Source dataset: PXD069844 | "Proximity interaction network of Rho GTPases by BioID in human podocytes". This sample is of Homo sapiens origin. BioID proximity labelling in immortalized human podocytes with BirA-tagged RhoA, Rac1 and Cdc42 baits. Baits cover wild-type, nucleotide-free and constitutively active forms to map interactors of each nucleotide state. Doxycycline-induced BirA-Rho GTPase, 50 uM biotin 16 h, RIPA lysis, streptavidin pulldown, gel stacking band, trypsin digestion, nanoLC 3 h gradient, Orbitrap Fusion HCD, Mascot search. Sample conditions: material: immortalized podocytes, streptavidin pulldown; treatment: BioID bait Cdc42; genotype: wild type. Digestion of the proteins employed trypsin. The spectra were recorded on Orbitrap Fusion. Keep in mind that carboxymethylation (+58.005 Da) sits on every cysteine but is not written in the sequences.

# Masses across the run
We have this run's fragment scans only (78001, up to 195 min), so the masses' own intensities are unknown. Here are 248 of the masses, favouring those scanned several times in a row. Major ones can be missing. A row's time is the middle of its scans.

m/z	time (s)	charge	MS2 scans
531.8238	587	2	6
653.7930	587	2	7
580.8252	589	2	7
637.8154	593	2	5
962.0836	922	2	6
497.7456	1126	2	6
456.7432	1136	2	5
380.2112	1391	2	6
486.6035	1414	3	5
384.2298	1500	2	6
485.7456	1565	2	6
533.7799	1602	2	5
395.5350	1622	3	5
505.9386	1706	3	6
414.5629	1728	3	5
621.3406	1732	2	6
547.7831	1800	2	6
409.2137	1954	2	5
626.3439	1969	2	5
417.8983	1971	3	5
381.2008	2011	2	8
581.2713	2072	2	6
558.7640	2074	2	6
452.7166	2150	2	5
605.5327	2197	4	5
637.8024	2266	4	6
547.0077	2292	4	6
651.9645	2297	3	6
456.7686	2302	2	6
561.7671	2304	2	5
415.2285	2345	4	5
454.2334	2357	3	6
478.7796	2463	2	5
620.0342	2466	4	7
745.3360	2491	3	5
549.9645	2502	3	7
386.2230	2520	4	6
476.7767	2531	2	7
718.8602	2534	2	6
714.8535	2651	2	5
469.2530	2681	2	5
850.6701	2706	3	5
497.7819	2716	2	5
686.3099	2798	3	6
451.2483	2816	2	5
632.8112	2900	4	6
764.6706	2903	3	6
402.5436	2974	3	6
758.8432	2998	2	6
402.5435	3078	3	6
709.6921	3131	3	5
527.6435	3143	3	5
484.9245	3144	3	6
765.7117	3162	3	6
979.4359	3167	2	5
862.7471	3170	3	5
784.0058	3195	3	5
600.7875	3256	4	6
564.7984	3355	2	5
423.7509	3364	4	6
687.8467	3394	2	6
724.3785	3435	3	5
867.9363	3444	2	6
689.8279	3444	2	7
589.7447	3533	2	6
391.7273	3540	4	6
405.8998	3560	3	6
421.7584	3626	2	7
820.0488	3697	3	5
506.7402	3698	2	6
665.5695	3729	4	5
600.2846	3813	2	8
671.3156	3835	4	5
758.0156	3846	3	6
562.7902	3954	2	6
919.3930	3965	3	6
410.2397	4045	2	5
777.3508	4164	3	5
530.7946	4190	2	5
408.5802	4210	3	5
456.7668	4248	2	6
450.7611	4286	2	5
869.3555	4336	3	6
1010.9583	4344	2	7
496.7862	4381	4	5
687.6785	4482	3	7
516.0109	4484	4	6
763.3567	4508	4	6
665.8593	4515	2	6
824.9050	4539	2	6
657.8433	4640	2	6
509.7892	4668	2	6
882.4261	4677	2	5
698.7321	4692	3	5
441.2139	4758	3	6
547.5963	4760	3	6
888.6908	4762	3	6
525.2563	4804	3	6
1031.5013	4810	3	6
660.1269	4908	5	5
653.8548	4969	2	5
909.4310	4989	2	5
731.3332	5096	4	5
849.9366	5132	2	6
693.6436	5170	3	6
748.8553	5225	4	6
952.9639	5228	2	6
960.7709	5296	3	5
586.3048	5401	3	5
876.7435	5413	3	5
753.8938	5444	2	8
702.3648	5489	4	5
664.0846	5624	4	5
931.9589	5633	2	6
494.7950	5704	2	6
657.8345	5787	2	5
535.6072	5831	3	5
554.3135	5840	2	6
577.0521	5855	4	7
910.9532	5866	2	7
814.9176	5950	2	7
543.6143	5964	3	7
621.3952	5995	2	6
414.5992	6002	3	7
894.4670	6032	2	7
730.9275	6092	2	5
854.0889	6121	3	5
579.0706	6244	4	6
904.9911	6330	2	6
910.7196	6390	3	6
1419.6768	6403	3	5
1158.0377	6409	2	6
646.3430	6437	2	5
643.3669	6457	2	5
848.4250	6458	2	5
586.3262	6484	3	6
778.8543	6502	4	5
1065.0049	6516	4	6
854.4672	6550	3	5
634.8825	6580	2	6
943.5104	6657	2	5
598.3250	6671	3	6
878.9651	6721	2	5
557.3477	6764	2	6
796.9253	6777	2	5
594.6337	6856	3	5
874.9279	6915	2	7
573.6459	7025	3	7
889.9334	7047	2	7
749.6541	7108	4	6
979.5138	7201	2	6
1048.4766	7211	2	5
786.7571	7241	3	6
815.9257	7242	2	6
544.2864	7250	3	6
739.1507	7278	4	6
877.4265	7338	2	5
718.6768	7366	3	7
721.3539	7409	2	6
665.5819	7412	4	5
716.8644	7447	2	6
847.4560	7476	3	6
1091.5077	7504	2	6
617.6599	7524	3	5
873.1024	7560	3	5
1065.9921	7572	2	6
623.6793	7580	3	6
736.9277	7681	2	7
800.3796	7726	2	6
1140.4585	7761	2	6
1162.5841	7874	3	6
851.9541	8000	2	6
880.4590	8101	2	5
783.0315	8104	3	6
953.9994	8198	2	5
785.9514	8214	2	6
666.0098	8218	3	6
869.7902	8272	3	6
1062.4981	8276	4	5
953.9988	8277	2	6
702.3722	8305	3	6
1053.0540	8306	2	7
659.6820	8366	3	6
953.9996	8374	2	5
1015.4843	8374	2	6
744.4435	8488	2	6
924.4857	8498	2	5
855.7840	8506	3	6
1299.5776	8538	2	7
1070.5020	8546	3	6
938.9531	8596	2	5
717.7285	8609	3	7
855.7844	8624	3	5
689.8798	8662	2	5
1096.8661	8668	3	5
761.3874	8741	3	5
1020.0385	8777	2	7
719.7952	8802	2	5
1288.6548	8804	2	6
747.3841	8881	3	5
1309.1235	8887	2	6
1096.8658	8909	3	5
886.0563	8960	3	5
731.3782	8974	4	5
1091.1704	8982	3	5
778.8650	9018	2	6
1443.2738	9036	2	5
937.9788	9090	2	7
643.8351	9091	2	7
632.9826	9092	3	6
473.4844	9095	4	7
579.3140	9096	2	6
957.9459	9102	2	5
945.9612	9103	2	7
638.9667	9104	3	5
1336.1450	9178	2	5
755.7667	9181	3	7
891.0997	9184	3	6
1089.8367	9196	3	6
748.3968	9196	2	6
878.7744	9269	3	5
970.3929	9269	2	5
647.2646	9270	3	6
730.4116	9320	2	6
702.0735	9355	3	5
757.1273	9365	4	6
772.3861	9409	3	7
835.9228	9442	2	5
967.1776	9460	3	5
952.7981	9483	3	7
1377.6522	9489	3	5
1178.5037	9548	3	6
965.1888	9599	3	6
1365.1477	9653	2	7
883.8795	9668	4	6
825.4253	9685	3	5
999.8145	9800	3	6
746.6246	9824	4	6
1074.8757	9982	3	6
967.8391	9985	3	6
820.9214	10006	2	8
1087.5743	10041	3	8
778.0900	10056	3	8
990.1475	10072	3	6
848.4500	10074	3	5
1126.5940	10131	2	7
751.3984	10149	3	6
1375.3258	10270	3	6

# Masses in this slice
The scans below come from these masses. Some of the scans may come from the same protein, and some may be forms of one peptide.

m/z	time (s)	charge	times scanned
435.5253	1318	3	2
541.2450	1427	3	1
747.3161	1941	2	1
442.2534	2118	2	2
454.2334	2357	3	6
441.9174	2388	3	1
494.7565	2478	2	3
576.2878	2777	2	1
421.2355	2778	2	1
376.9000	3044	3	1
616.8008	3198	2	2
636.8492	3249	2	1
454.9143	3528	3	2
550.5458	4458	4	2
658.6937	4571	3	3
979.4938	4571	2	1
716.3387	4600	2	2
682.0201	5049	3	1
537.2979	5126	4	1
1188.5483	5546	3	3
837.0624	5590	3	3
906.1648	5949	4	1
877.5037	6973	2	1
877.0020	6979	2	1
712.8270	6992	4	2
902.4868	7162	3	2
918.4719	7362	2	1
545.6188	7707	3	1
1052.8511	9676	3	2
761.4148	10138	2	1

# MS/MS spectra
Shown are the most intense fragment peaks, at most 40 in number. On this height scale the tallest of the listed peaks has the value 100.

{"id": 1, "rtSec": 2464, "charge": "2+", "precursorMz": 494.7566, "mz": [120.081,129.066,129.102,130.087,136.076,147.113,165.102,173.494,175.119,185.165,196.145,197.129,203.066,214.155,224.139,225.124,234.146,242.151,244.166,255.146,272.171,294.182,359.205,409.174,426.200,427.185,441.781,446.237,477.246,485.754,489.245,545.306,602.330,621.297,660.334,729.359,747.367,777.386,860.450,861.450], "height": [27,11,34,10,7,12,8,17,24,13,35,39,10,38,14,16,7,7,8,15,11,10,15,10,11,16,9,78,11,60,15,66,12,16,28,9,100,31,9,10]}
Fragment assignments:
- 175.119: y1 +R
- 272.171: y2 +P
- 359.205: y3 +S
- 446.237: y4 +S
- 545.306: y5 +V
- 660.334: y6 +D
- 747.367: y7 +S
- 860.450: y8 +L
- 242.151: b2 +QL
- 255.146: y2-17
- 729.359: y7-18
- 224.139: b2-18
- 225.124: b2-17
- 426.200: b4-18
- 427.185: b4-17
- 214.155: a2
- 485.754: p-18^2+
- 203.066: internal SD
- 861.450: y8 13C
Best hit: QLSDVSSPR
Estimated confidence: 99%
Protein: Ankycorbin (RAI14, Q9P0K7)

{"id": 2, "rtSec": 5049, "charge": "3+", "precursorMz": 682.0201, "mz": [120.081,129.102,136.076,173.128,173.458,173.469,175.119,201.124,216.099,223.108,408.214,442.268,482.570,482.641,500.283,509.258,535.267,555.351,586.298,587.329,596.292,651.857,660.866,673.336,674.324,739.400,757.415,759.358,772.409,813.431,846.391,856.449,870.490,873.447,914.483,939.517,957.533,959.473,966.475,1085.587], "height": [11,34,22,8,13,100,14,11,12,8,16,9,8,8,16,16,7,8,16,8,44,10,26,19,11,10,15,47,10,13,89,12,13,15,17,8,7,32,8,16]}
Fragment assignments:
- 408.214: y4
- 509.258: y5 +T
- 596.292: y6 +S
- 759.358: y7 +Y
- 846.391: y8 +S
- 959.473: y9 +L
- 442.268: b4
- 555.351: b5 +L
- 757.415: b7 +N[Deamidated]S
- 870.490: b8 +L
- 957.533: b9 +S
- 1085.587: b10 +Q
- 129.102: y1-18
- 535.267: y10-18^2+
- 739.400: b7-18
- 939.517: b9-18
- 173.128: internal SL-28
- 201.124: internal SL
- 216.099: internal SQ
- 136.076: Imm-Y
Best hit: LKEALN[Deamidated]SLSQLSYSTSSSK
Estimated confidence: 95%
Protein: Ankycorbin (RAI14, Q9P0K7)

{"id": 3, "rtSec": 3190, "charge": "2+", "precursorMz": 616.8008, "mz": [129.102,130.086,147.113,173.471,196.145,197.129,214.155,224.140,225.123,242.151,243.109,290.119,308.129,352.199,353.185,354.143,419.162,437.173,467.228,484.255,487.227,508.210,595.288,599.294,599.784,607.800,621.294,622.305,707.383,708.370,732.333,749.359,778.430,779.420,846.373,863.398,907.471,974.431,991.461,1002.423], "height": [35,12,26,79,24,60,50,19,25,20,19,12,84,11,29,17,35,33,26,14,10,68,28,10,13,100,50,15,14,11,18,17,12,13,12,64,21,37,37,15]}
Fragment assignments:
- 147.113: y1 +K
- 308.129: y2 +C
- 437.173: y3 +E
- 508.210: y4 +A
- 621.294: y5 +L
- 749.359: y6 +Q
- 863.398: y7 +N
- 991.461: y8 +Q
- 242.151: b2 +QL
- 484.255: b4 +QN
- 129.102: y1-18
- 130.086: y1-17
- 290.119: y2-18
- 419.162: y3-18
- 732.333: y6-17
- 846.373: y7-17
- 974.431: y8-17
- 487.227: y8-18^2+
- 224.140: b2-18
- 225.123: b2-17
- 352.199: b3-18
- 353.185: b3-17
- 467.228: b4-17
- 595.288: b5-17
- 707.383: b6-18
- 708.370: b6-17
- 778.430: b7-18
- 907.471: b8-18
- 214.155: a2
- 607.800: p-18^2+
- 243.109: internal QN
Best hit: QLQNQLAECK
Estimated confidence: 99%
Protein: Ankycorbin (RAI14, Q9P0K7)

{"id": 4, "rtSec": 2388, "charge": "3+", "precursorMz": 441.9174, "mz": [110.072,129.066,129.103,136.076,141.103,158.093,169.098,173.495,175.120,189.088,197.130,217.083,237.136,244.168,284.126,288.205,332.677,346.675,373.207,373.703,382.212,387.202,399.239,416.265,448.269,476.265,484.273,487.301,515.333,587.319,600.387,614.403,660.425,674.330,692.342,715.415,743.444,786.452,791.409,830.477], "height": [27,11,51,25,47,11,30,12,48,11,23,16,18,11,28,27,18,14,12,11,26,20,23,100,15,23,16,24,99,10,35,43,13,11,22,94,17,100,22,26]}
Fragment assignments:
- 175.120: y1 +R
- 288.205: y2 +I
- 416.265: y3 +Q
- 515.333: y4 +V
- 614.403: y5 +V
- 743.444: y6 +E
- 830.477: y7 +S
- 484.273: y8^2+ +H
- 158.093: y1-17
- 399.239: y3-17
- 476.265: b4-18
- 692.342: b6-18
- 346.675: b6-18^2+
- 791.409: b7-18
- 189.088: internal SE-28
- 217.083: internal SE
- 237.136: internal VH
- 110.072: Imm-H
Best hit: EKVHSEVVQIR
Estimated confidence: 99%
Protein: Ankycorbin (RAI14, Q9P0K7)

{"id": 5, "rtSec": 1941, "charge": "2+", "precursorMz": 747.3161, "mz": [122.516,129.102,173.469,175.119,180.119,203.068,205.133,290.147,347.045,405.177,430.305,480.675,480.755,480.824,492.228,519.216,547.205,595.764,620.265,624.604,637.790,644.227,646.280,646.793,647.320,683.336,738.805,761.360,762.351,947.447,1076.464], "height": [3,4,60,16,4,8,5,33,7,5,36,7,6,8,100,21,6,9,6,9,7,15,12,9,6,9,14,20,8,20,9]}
Fragment assignments:
- 175.119: y1 +R
- 290.147: y2 +D
- 405.177: y3 +D
- 519.216: y4 +N
- 647.320: y5 +K
- 761.360: y6 +N
- 947.447: y7 +W
- 1076.464: y8 +E
- 595.764: y9^2+ +N
- 646.280: y10^2+ +T
- 203.068: b2 +SD
- 547.205: b5 +TNE
- 738.805: p-17^2+
Best hit: SDTNEWNKNDDR
Estimated confidence: 99%
Protein: Ankycorbin (RAI14, Q9P0K7)

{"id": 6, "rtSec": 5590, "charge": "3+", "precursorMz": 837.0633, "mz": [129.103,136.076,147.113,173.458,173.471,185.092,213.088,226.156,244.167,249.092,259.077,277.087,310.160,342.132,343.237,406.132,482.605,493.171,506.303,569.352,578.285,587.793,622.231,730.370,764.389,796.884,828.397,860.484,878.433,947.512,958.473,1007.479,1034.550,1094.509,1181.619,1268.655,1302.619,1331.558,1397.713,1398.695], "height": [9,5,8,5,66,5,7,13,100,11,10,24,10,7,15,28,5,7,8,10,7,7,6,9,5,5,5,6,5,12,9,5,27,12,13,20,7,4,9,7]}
Fragment assignments:
- 147.113: y1 +K
- 764.389: y7
- 878.433: y8 +N
- 1007.479: y9 +E
- 1094.509: y10 +S
- 569.352: b5
- 730.370: b6 +C
- 958.473: b8 +LN[Deamidated]
- 1302.619: b11 +NTE
- 129.103: y1-18
- 578.285: b10-18^2+
Best hit: RAELVCLN[Deamidated]NTEISENSSDLSQK
Estimated confidence: 80%
Next best: RAELVCLNN[Deamidated]TEISENSSDLSQK [5%]
These differ only in where the modification sits.
Protein: Ankycorbin (RAI14, Q9P0K7)

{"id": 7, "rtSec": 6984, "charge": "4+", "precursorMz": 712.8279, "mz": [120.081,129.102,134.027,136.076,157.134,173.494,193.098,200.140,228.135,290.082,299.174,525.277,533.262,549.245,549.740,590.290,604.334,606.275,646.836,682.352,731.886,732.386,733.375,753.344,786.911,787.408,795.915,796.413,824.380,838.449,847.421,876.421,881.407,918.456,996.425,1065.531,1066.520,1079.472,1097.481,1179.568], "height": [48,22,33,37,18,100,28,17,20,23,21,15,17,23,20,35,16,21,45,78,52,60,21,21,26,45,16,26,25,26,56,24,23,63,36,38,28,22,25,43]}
Fragment assignments:
- 604.334: y5
- 733.375: y6 +E
- 847.421: y7 +N
- 918.456: y8 +A
- 1065.531: y9 +F
- 533.262: y9^2+
- 1179.568: y10 +N
- 590.290: y10^2+
- 646.836: y11^2+ +L
- 682.352: y12^2+ +A
- 731.886: y13^2+ +V
- 795.915: y14^2+ +Q
- 876.421: y15^2+ +C
- 606.275: b5
- 753.344: b6 +F
- 824.380: b7 +A
- 881.407: b8 +G
- 996.425: b9 +D
- 1097.481: b10 +T
- 549.245: b10^2+
- 129.102: y1-18
- 786.911: y14-18^2+
- 787.408: y14-17^2+
- 1079.472: b10-18
- 193.098: a2
- 200.140: internal AK
- 228.135: internal QV
- 290.082: internal CQ
- 299.174: internal QVA
- 120.081: Imm-F
- 136.076: Imm-Y
- 732.386: y13^2+ 13C
- 796.413: y14^2+ 13C
Best hit: GYFHTFAGDTCQVALNFANEEEAKK
Estimated confidence: 99%
Protein: Actin nucleation-promoting factor WASL (WASL, O00401)

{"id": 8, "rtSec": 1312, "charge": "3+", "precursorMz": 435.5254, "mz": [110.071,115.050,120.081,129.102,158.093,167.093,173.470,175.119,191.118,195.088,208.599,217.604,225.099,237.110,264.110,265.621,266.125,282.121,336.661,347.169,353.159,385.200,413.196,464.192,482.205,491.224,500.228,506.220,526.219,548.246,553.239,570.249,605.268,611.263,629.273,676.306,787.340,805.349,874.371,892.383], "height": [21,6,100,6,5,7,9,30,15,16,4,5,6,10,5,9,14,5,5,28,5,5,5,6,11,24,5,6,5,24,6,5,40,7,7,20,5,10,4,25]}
Fragment assignments:
- 175.119: y1 +R
- 347.169: y3 +GD
- 217.604: y4^2+ +S
- 491.224: y5 +G
- 548.246: y6 +G
- 605.268: y7 +G
- 676.306: y8 +A
- 805.349: y9 +E
- 892.383: y10 +S
- 413.196: b4
- 500.228: b5 +S
- 629.273: b6 +E
- 158.093: y1-17
- 208.599: y4-18^2+
- 237.110: y5-18^2+
- 265.621: y6-18^2+
- 787.340: y9-18
- 874.371: y10-18
- 506.220: y11-18^2+
- 570.249: y13-18^2+
- 611.263: b6-18
- 191.118: a2
- 385.200: a4
- 115.050: internal GG
- 167.093: internal GH-28
- 195.088: internal GH
- 225.099: internal HS
- 264.110: internal GHS-18
- 266.125: internal AGH
- 282.121: internal GHS
- 353.159: internal AGHS
- 110.071: Imm-H
- 120.081: Imm-F
Best hit: FAGHSEAGGGSGDR
Estimated confidence: 99%
Protein: Serine/threonine-protein kinase PAK 4 (PAK4, O96013)

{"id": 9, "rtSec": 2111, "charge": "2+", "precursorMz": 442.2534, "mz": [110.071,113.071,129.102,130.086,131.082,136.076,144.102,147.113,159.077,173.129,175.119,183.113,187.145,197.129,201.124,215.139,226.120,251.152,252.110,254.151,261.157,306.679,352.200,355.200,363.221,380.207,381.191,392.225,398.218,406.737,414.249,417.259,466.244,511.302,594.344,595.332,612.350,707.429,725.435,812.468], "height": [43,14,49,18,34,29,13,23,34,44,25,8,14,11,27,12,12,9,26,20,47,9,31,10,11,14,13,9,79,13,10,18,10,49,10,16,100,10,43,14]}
Fragment assignments:
- 147.113: y1 +K
- 261.157: y2 +N
- 398.218: y3 +H
- 511.302: y4 +L
- 612.350: y5 +T
- 306.679: y5^2+
- 725.435: y6 +L
- 363.221: y6^2+
- 812.468: y7 +S
- 406.737: y7^2+
- 159.077: b2 +AS
- 129.102: y1-18
- 130.086: y1-17
- 380.207: y3-18
- 381.191: y3-17
- 594.344: y5-18
- 707.429: y6-18
- 254.151: b3-18
- 355.200: b4-18
- 131.082: a2
- 173.129: internal SL-28
- 183.113: internal SL-18
- 187.145: internal LT-28
- 197.129: internal LT-18
- 201.124: internal SL
- 215.139: internal LT
- 251.152: internal LH
- 252.110: internal HN
- 352.200: internal TLH
- 466.244: internal TLHN
- 110.071: Imm-H
Best hit: ASLTLHNK
Estimated confidence: 99%
Protein: Ankycorbin (RAI14, Q9P0K7)

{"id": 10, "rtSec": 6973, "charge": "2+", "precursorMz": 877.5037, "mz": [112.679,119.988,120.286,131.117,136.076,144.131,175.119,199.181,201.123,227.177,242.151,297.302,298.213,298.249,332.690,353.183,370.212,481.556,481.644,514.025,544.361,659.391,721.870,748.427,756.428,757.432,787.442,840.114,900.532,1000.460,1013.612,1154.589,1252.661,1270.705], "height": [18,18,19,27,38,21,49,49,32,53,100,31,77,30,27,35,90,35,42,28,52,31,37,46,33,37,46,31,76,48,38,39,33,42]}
Fragment assignments:
- 175.119: y1 +R
- 544.361: y4 +LQK
- 659.391: y5 +D
- 787.442: y6 +Q
- 900.532: y7 +L
- 1013.612: y8 +I
- 1270.705: y10 +QE
- 756.428: y12^2+ +QL
- 242.151: b2 +IQ
- 370.212: b3 +Q
- 353.183: b3-17
- 199.181: internal IL-28
- 227.177: internal IL
Best hit: IQQLQEILQDLQKR as its M+1 isotope
Estimated confidence: 99%
Protein: Ankycorbin (RAI14, Q9P0K7)

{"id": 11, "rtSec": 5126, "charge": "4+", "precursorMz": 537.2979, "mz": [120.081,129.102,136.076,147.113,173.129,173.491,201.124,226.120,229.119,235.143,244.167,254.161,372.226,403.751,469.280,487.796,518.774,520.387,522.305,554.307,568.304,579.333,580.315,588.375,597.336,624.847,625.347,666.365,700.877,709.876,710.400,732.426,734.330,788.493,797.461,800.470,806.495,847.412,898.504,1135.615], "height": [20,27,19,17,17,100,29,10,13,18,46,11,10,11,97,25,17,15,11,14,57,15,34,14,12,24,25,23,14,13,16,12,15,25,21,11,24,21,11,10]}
Fragment assignments:
- 147.113: y1 +K
- 244.167: y2 +P
- 372.226: y4 +GA
- 469.280: y5 +P
- 235.143: y5^2+
- 597.336: y6 +Q
- 797.461: y8 +SI
- 898.504: y9 +T
- 254.161: b2 +RP
- 806.495: b7
- 403.751: b7^2+
- 487.796: b9^2+ +PA
- 568.304: b10^2+ +C
- 624.847: b11^2+ +I
- 129.102: y1-18
- 580.315: y6-17
- 666.365: b12-18^2+
- 709.876: b13-18^2+
- 173.129: internal SI-28
- 201.124: internal SI
- 226.120: internal QP
- 625.347: b11^2+ 13C
Best hit: RPKPLVDPACITSIQPGAPK
Estimated confidence: 99%
Protein: Serine/threonine-protein kinase PAK 4 (PAK4, O96013)

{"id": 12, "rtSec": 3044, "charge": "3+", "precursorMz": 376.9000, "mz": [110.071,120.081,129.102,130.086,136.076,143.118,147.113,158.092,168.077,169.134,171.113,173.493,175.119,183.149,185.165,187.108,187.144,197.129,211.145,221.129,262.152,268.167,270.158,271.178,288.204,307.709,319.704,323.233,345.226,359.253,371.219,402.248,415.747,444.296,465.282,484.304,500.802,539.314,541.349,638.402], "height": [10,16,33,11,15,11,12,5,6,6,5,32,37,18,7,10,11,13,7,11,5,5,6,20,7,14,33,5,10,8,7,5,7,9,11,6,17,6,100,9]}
Fragment assignments:
- 175.119: y1 +R
- 307.709: y5^2+
- 415.747: y7^2+ +TD
- 465.282: y8^2+ +V
- 500.802: y9^2+ +A
- 158.092: y1-17
- 484.304: y4-17
Best hit: KAVTDLLGRR
Estimated confidence: 99%
Protein: Actin nucleation-promoting factor WASL (WASL, O00401)

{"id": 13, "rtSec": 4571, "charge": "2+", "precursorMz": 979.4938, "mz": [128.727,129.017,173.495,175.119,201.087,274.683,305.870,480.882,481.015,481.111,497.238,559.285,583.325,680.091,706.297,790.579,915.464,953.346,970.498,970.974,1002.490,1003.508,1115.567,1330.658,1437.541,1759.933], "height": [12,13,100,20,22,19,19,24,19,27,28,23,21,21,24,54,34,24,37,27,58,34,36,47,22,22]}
Fragment assignments:
- 175.119: y1 +R
- 1002.490: y9
- 1115.567: y10 +L
- 1330.658: y12 +SQ
- 201.087: b2 +EA
- 497.238: b5-18
- 970.498: p-18^2+
- 970.974: p-17^2+
Best hit: EALNSLSQLSYSTSSSKR
Estimated confidence: 90%
Protein: Ankycorbin (RAI14, Q9P0K7)

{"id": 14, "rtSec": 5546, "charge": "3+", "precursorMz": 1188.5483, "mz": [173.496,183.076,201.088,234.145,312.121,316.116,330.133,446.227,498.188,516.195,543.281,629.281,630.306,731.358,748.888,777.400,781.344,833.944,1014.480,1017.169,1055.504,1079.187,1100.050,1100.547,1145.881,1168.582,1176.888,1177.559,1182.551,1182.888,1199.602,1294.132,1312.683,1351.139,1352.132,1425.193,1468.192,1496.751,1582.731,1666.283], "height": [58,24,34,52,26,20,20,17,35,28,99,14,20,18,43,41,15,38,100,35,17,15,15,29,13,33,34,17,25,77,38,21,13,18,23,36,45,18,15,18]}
Fragment assignments:
- 234.145: y2 +SK
- 446.227: y4 +PD
- 543.281: y5 +P
- 630.306: y6 +S
- 731.358: y7 +T
- 1014.480: y10 +PGE
- 1199.602: y12 +GK
- 1312.683: y13 +L
- 1496.751: y15 +PS
- 748.888: y15^2+
- 777.400: y16^2+ +G
- 833.944: y17^2+ +L
- 1100.050: y22^2+
- 1168.582: y23^2+ +H
- 1351.139: y26^2+ +DSY
- 1468.192: y28^2+ +SF
- 201.088: b2 +EA
- 330.133: b3 +E
- 516.195: b5 +AD
- 629.281: b6 +L
- 183.076: b2-18
- 312.121: b3-18
- 498.188: b5-18
- 1182.551: p-18^3+
- 1182.888: p-17^3+
- 316.116: internal EAD
- 1100.547: y22^2+ 13C
Best hit: EAEADLSFDSYHSTQTDLGPSLGKPGETSPPDSK
Estimated confidence: 99%
Protein: Ankycorbin (RAI14, Q9P0K7)

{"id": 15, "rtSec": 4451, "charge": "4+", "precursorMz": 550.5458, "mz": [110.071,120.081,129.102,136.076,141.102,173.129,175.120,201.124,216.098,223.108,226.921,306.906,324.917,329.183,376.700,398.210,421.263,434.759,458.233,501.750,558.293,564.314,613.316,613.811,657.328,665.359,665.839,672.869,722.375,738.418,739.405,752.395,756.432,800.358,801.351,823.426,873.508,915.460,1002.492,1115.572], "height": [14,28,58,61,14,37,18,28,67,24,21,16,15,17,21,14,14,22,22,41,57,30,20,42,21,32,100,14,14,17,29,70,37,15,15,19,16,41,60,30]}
Compared with scan 13, the neutral mass is about 241.18 Da heavier. Shared peaks include scan 13's y1, y9 and y10.
Fragment assignments:
- 175.120: y1 +R
- 564.314: y5
- 665.359: y6 +T
- 752.395: y7 +S
- 376.700: y7^2+
- 915.460: y8 +Y
- 458.233: y8^2+
- 1002.492: y9 +S
- 501.750: y9^2+
- 1115.572: y10 +L
- 558.293: y10^2+
- 665.839: y12^2+ +SQ
- 722.375: y13^2+ +L
- 756.432: b7
- 613.316: y11-18^2+
- 613.811: y11-17^2+
- 657.328: y12-17^2+
- 738.418: b7-18
- 739.405: b7-17
- 173.129: internal SL-28
- 201.124: internal SL
- 216.098: internal SQ
- 329.183: internal KEA
- 136.076: Imm-Y
Best hit: LKEALNSLSQLSYSTSSSKR
Estimated confidence: 90%
Protein: Ankycorbin (RAI14, Q9P0K7)

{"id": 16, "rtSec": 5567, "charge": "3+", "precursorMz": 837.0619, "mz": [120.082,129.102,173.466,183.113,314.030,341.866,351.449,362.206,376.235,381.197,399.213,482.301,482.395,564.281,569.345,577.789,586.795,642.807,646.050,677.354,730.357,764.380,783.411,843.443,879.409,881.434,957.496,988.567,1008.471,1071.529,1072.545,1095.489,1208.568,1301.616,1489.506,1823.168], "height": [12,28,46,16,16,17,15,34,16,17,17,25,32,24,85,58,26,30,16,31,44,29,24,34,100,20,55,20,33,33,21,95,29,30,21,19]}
Fragment assignments:
- 362.206: y3 +SQK
- 677.354: y6 +SDL
- 764.380: y7 +S
- 879.409: y8 +N[Deamidated]
- 1095.489: y10 +SE
- 1208.568: y11 +I
- 569.345: b5
- 730.357: b6 +C
- 843.443: b7 +L
- 957.496: b8 +N
- 1071.529: b9 +N
- 586.795: b10^2+ +T
- 1301.616: b11 +E
- 129.102: y1-18
- 577.789: b10-18^2+
- 642.807: b11-17^2+
Best hit: RAELVCLNNTEISEN[Deamidated]SSDLSQK
Estimated confidence: 99%
Protein: Ankycorbin (RAI14, Q9P0K7)

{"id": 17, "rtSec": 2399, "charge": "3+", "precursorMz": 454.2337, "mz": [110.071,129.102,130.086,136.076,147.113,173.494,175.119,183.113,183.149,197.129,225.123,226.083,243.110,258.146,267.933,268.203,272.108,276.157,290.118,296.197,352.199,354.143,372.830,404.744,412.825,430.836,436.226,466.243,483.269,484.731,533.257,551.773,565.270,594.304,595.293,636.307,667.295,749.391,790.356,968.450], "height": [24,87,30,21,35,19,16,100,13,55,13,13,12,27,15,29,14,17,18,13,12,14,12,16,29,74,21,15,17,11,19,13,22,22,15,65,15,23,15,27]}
Relative to scan 3, the neutral mass is about 128.09 Da heavier. Recurring here: that scan's y1. Moved by the same mass: scan 3's y2 to 436.226 (y3 here), y3 to 565.270 (y4 here), y4 to 636.307 (y5 here), y5 to 749.391 (y6 here).
Fragment assignments:
- 147.113: y1 +K
- 436.226: y3 +CK
- 565.270: y4 +E
- 636.307: y5 +A
- 749.391: y6 +L
- 129.102: y1-18
- 130.086: y1-17
- 551.773: y9-17^2+
- 225.123: b2-17
- 352.199: b3-18
- 466.243: b4-18
- 594.304: b5-18
- 595.293: b5-17
Best hit: QLQNQLAECKK
Estimated confidence: 99%
Protein: Ankycorbin (RAI14, Q9P0K7)

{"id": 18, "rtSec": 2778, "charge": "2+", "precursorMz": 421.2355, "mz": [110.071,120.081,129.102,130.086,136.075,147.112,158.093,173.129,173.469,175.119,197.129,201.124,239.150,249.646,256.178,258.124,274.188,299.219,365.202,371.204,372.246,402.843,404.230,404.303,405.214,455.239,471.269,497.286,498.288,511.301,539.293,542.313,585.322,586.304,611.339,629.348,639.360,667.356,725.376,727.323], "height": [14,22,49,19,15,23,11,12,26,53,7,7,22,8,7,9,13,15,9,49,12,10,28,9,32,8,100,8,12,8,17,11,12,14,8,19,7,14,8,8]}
Fragment assignments:
- 175.119: y1 +R
- 471.269: y4 +PAQ
- 586.304: y5 +D
- 256.178: b2 +VR
- 371.204: b3 +D
- 539.293: b5 +PA
- 667.356: b6 +Q
- 158.093: y1-17
- 725.376: y6-17
- 239.150: b2-17
- 511.301: a5
- 639.360: a6
Best hit: VRDPAQR
Estimated confidence: 90%
Protein: Serine/threonine-protein kinase PAK 4 (PAK4, O96013)

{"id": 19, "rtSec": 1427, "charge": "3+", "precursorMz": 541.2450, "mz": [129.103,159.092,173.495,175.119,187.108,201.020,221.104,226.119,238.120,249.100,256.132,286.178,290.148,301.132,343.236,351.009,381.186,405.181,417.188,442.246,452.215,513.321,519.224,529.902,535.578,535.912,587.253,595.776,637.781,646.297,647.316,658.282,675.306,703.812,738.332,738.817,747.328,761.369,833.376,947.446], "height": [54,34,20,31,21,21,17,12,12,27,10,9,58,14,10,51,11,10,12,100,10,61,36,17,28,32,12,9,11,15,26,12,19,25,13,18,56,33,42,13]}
Relative to scan 5, this peptide measures about 128.10 Da heavier. The peaks in common include that scan's y1, y2, y3, y4, y5, y6, y7 and y9^2+. Moved by the same mass: scan 5's b5 to 675.306 (b6 here).
Fragment assignments:
- 175.119: y1 +R
- 290.148: y2 +D
- 405.181: y3 +D
- 519.224: y4 +N
- 647.316: y5 +K
- 761.369: y6 +N
- 381.186: y6^2+
- 947.446: y7 +W
- 595.776: y9^2+ +NE
- 646.297: y10^2+ +T
- 703.812: y11^2+ +D
- 747.328: y12^2+ +S
- 675.306: b6
- 587.253: y9-17^2+
- 637.781: y10-17^2+
- 738.817: y12-17^2+
- 658.282: b6-17
- 535.578: p-17^3+
- 301.132: internal WN
- 159.092: Imm-W
- 535.912: p-17^3+ 13C
Best hit: KSDTNEWNKNDDR
Estimated confidence: 99%
Protein: Ankycorbin (RAI14, Q9P0K7)

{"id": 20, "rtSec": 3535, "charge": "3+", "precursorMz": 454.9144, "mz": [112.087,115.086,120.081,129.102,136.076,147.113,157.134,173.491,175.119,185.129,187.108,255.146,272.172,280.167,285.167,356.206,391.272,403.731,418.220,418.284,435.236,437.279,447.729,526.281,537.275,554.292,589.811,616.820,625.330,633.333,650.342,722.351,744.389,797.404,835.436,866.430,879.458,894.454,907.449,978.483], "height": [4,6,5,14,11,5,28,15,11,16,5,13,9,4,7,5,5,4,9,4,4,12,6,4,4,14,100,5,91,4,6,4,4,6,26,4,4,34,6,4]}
Fragment assignments:
- 175.119: y1 +R
- 272.172: y2 +P
- 435.236: y3 +Y
- 797.404: y6 +FNT
- 894.454: y7 +P
- 447.729: y7^2+
- 554.292: y9^2+ +GR
- 589.811: y10^2+ +A
- 625.330: y11^2+ +A
- 185.129: b2 +LA
- 255.146: y2-17
- 616.820: y11-17^2+
- 537.275: b10-18^2+
- 157.134: a2
- 285.167: internal AGR
- 356.206: internal AAGR
- 112.087: Imm-R-17
- 120.081: Imm-F
- 136.076: Imm-Y
Best hit: LAAGRPFNTYPR
Estimated confidence: 99%
Protein: Serine/threonine-protein kinase PAK 4 (PAK4, O96013)

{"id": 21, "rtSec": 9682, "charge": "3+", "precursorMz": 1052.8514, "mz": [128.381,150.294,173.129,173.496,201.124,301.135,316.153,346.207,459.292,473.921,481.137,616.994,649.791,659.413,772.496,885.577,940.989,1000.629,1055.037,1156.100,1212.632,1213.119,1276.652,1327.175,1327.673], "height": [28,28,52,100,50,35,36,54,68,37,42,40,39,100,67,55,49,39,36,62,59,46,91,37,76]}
Fragment assignments:
- 346.207: y3 +QAK
- 459.292: y4 +L
- 659.413: y6 +SL
- 772.496: y7 +L
- 885.577: y8 +L
- 1000.629: y9 +D
- 940.989: y17^2+
- 1055.037: y19^2+ +LD
- 1212.632: y22^2+ +DSL
- 1276.652: y24^2+ +GA
- 1327.175: y25^2+ +T
- 201.124: b2 +LS
- 316.153: b3 +D
- 173.129: a2
- 1327.673: y25^2+ 13C
Best hit: LSDSTTGADSLLDISSEADQQDLLSLLQAK plus a sodium ion in place of a proton (+21.982 Da), site not determined
Estimated confidence: 40%
Protein: Ankycorbin (RAI14, Q9P0K7), if the peptide is right

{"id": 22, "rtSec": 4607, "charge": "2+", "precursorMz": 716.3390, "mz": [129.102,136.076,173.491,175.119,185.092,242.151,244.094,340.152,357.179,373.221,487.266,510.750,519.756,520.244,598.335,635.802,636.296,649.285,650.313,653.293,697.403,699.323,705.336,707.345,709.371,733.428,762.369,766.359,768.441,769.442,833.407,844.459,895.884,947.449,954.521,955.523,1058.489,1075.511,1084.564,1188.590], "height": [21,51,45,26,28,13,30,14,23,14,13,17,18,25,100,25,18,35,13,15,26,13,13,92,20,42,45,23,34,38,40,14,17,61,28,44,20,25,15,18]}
Fragment assignments:
- 175.119: y1 +R
- 520.244: y4 +ESE
- 649.285: y5 +E
- 762.369: y6 +L
- 833.407: y7 +A
- 947.449: y8 +N
- 1075.511: y9 +Q
- 1188.590: y10 +L
- 244.094: b2 +QD
- 357.179: b3 +L
- 1058.489: y9-17
- 340.152: b3-17
- 653.293: b6-17
- 707.345: p-18^2+
- 242.151: internal LQ
Best hit: QDLQNALEESER
Estimated confidence: 99%
Protein: Ankycorbin (RAI14, Q9P0K7)
Likely also present: TGTSEWAVPQPTR, 2+, precursor 715.36. Ions: y3 373.221, y5 598.335, y6 697.403, y7 768.441, y8 954.521

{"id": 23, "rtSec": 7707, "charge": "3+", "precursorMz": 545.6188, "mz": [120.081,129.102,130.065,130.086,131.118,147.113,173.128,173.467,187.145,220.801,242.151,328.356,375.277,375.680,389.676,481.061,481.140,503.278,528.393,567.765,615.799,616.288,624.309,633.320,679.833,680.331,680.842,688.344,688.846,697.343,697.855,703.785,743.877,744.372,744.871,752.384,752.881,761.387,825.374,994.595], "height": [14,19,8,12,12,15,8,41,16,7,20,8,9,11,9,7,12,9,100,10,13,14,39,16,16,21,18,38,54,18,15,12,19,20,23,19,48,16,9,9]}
Fragment assignments:
- 147.113: y1 +K
- 503.278: y4 +DLQ
- 633.320: y10^2+
- 697.343: y11^2+ +Q
- 761.387: y12^2+ +Q
- 242.151: b2 +IQ
- 129.102: y1-18
- 130.086: y1-17
- 624.309: y10-18^2+
- 688.344: y11-18^2+
- 688.846: y11-17^2+
- 752.384: y12-18^2+
- 752.881: y12-17^2+
Best hit: IQQLQEILQDLQK with a calcium ion in place of two protons (+37.947 Da); the site is not settled
Estimated confidence: 40%
Protein: Ankycorbin (RAI14, Q9P0K7), if the peptide is right

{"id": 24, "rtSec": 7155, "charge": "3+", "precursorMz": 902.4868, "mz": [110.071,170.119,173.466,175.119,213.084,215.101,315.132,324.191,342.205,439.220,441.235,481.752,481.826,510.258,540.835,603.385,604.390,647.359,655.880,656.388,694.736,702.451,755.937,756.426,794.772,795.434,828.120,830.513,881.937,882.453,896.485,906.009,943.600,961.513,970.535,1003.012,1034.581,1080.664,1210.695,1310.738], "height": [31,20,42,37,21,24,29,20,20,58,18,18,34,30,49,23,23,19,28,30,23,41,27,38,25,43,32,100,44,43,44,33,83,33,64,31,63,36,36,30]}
Fragment assignments:
- 175.119: y1 +R
- 603.385: y5
- 702.451: y6 +V
- 830.513: y7 +Q
- 943.600: y8 +L
- 1080.664: y9 +H
- 540.835: y9^2+
- 1310.738: y11 +TE
- 655.880: y11^2+
- 755.937: y13^2+ +SI
- 906.009: y16^2+ +NSV
- 970.535: y17^2+ +E
- 1034.581: y18^2+ +K
- 324.191: b3 +[Gln->pyro-Glu]-QLV
- 439.220: b4 +D
- 510.258: b5 +A
- 881.937: b16^2+
- 647.359: y11-17^2+
- 961.513: y17-18^2+
- 896.485: p-18^3+
- 315.132: internal DAQ
- 110.071: Imm-H
- 656.388: y11^2+ 13C
Best hit: [Gln->pyro-Glu]-QLVDAQKENSVSITEHLQVITTLR
Estimated confidence: 99%
Protein: Ankycorbin (RAI14, Q9P0K7)

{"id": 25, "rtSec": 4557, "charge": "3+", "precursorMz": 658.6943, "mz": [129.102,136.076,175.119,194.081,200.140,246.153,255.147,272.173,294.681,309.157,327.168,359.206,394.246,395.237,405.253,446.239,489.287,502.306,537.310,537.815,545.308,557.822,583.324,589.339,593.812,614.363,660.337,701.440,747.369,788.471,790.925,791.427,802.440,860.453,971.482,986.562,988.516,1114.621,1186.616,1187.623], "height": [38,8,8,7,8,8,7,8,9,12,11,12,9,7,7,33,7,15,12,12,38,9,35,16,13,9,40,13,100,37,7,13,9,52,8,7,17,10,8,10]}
Against scan 1, the neutral mass is about 985.56 Da heavier. Recurring here: scan 1's y1, y2, y3, y4, y5, y6, y7 and y8.
Fragment assignments:
- 175.119: y1 +R
- 272.173: y2 +P
- 359.206: y3 +S
- 446.239: y4 +S
- 545.308: y5 +V
- 660.337: y6 +D
- 747.369: y7 +S
- 860.453: y8 +L
- 988.516: y9 +Q
- 1186.616: y11 +PT
- 593.812: y11^2+
- 790.925: y15^2+
- 200.140: b2 +KA
- 394.246: b4 +PP
- 246.153: b5^2+ +P
- 294.681: b6^2+ +P
- 701.440: b7 +I
- 788.471: b8 +S
- 986.562: b10 +PT
- 1114.621: b11 +Q
- 557.822: b11^2+
- 614.363: b12^2+ +L
- 255.147: y2-17
- 971.482: y9-17
- 309.157: internal PTQ-18
- 327.168: internal PTQ
- 405.253: internal PPPI
- 502.306: internal PPPPI
- 589.339: internal PPPPIS
- 791.427: y15^2+ 13C
- 1187.623: y11 13C
Best hit: KAPPPPISPTQLSDVSSPR
Estimated confidence: 99%
Protein: Ankycorbin (RAI14, Q9P0K7)

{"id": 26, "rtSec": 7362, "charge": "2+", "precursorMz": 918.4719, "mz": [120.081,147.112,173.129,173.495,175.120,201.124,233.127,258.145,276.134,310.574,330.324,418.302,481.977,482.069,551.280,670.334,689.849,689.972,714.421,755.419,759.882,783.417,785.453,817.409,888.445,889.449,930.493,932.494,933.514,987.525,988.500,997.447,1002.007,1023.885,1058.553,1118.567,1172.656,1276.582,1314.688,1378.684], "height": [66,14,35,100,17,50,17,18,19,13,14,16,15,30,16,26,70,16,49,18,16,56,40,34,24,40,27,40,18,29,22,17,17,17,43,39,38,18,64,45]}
Fragment assignments:
- 175.120: y1 +R
- 714.421: y6
- 785.453: y7 +A
- 932.494: y8 +M[Oxidation]
- 1118.567: y9 +W
- 1378.684: y11 +PY
- 689.849: y11^2+
- 201.124: b2 +SL
- 551.280: y9-17^2+
- 1314.688: y11-64
- 759.882: y13-18^2+
- 173.129: a2
- 258.145: internal VGT
Best hit: SLVGTPYWM[Oxidation]APELISR
Estimated confidence: 90%
Protein: Serine/threonine-protein kinase PAK 4 (PAK4, O96013)

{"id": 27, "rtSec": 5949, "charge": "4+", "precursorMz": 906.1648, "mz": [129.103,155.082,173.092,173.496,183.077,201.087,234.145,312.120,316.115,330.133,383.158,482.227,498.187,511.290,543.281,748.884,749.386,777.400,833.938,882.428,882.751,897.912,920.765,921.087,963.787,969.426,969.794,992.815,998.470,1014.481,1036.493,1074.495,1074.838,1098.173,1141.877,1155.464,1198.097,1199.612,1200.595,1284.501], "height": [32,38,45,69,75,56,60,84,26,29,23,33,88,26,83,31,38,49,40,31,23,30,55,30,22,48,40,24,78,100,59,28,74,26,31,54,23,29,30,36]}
Fragment assignments: no assignments
Best hit: not identified

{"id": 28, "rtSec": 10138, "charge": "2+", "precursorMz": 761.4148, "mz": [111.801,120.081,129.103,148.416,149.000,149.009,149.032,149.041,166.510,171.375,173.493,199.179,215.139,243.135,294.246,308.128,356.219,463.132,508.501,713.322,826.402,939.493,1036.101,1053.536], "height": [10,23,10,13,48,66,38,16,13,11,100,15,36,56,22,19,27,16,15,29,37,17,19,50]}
Fragment assignments:
- 308.128: y2 +CK
- 713.322: y5 +EYL
- 826.402: y6 +I
- 939.493: y7 +L
- 1053.536: y8 +N
- 243.135: b2 +EL
- 356.219: b3 +L
- 129.103: y1-18
- 215.139: a2
Best hit: ELLLNLIEYLCK
Estimated confidence: 99%
Protein: Carboxypeptidase D (CPD, O75976)

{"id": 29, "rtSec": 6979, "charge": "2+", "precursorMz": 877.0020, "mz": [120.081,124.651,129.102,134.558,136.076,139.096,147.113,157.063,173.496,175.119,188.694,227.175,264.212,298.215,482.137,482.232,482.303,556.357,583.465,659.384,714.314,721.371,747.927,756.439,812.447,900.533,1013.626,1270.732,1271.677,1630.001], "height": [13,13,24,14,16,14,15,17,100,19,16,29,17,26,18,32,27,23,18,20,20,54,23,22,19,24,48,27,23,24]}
Fragment assignments:
- 175.119: y1 +R
- 659.384: y5
- 900.533: y7 +LQ
- 1013.626: y8 +I
- 1270.732: y10 +QE
- 756.439: y12^2+ +QL
- 747.927: y12-17^2+
Best hit: IQQLQEILQDLQKR
Estimated confidence: 90%
Protein: Ankycorbin (RAI14, Q9P0K7)

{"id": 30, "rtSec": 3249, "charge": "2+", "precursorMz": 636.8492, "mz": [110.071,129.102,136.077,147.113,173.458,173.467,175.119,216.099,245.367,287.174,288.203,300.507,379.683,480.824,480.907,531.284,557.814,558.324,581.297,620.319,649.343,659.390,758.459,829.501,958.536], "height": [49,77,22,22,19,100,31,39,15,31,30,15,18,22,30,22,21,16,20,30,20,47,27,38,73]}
Fragment assignments:
- 175.119: y1 +R
- 288.203: y2 +L
- 531.284: y4 +NE
- 659.390: y5 +K
- 758.459: y6 +V
- 829.501: y7 +A
- 958.536: y8 +E
- 557.814: y10^2+ +GV
- 216.099: b3 +TGG
Best hit: TGGVEAVKNELR
Estimated confidence: 99%
Protein: Actin nucleation-promoting factor WASL (WASL, O00401)

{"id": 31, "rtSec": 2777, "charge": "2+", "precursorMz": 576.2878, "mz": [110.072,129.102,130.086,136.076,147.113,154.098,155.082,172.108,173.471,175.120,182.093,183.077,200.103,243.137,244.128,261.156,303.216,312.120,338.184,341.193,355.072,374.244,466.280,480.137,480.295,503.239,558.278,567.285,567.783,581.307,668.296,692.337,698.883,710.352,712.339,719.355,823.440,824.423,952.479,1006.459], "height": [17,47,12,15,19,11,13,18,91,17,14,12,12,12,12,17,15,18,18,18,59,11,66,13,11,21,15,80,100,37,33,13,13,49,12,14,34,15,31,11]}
Fragment assignments:
- 147.113: y1 +K
- 303.216: y2 +R
- 466.280: y3 +Y
- 581.307: y4 +D
- 710.352: y5 +E
- 823.440: y6 +L
- 952.479: y7 +E
- 200.103: b2 +QA
- 503.239: b8^2+
- 129.102: y1-18
- 130.086: y1-17
- 692.337: y5-18
- 182.093: b2-18
- 183.077: b2-17
- 312.120: b3-17
- 668.296: b6-18
- 172.108: a2
- 567.285: p-18^2+
- 567.783: p-17^2+
- 243.137: internal EL
- 136.076: Imm-Y
Best hit: QAELEDYRK
Estimated confidence: 99%
Protein: Ankycorbin (RAI14, Q9P0K7)

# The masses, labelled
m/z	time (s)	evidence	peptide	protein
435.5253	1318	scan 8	FAGHSEAGGGSGDR	PAK4
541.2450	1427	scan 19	KSDTNEWNKNDDR	RAI14
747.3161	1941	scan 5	SDTNEWNKNDDR	RAI14
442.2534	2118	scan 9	ASLTLHNK	RAI14
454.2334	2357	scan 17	QLQNQLAECKK	RAI14
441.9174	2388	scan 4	EKVHSEVVQIR	RAI14
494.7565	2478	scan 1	QLSDVSSPR	RAI14
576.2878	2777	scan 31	QAELEDYRK	RAI14
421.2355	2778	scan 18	VRDPAQR	PAK4
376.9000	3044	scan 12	KAVTDLLGRR	WASL
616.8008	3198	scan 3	QLQNQLAECK	RAI14
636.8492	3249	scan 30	TGGVEAVKNELR	WASL
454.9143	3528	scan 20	LAAGRPFNTYPR	PAK4
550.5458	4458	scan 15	LKEALNSLSQLSYSTSSSKR	RAI14
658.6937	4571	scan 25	KAPPPPISPTQLSDVSSPR	RAI14
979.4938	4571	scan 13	EALNSLSQLSYSTSSSKR	RAI14
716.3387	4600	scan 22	QDLQNALEESER	RAI14
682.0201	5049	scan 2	LKEALN[Deamidated]SLSQLSYSTSSSK	RAI14
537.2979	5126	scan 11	RPKPLVDPACITSIQPGAPK	PAK4
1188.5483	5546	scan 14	EAEADLSFDSYHSTQTDLGPSLGKPGETSPPDSK	RAI14
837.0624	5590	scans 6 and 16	RAELVCLNNTEISEN[Deamidated]SSDLSQK	RAI14
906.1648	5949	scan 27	no label	-
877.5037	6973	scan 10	IQQLQEILQDLQKR as its M+1 isotope	RAI14
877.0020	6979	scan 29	IQQLQEILQDLQKR	RAI14
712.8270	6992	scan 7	GYFHTFAGDTCQVALNFANEEEAKK	WASL
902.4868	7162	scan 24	[Gln->pyro-Glu]-QLVDAQKENSVSITEHLQVITTLR	RAI14
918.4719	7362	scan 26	SLVGTPYWM[Oxidation]APELISR	PAK4
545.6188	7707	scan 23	IQQLQEILQDLQK plus a calcium ion in place of two protons (+37.947 Da), site not determined (only a guess)	RAI14, if the peptide is right
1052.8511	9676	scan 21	LSDSTTGADSLLDISSEADQQDLLSLLQAK, carrying a sodium ion in place of a proton (+21.982 Da) at an undetermined site (only a guess)	RAI14, if the peptide is right
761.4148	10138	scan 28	ELLLNLIEYLCK	CPD

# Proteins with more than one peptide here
- Scans 1, 2, 3, 4, 5, 6, 9, 10, 13, 14, 15, 16, 17, 19, 22, 24, 25, 29 and 31: 17 peptides of Ankycorbin (RAI14, Q9P0K7). These scans cover residues 10-22, 274-292, 357-364, 377-410, 431-444, 463-484, 537-548, 656-664, 718-741, 815-825, 894-913 and 927-937 of its 980 residues. Scans 21 and 23 may belong here too.
- Scans 7, 12 and 30: 3 peptides of Actin nucleation-promoting factor WASL (WASL, O00401). These scans cover residues 105-129, 132-141 and 262-273 of its 505 residues.
- Scans 8, 11, 18, 20 and 26: 5 peptides of Serine/threonine-protein kinase PAK 4 (PAK4, O96013). These scans cover residues 49-68, 138-151, 199-210, 474-489 and 554-560 of its 591 residues.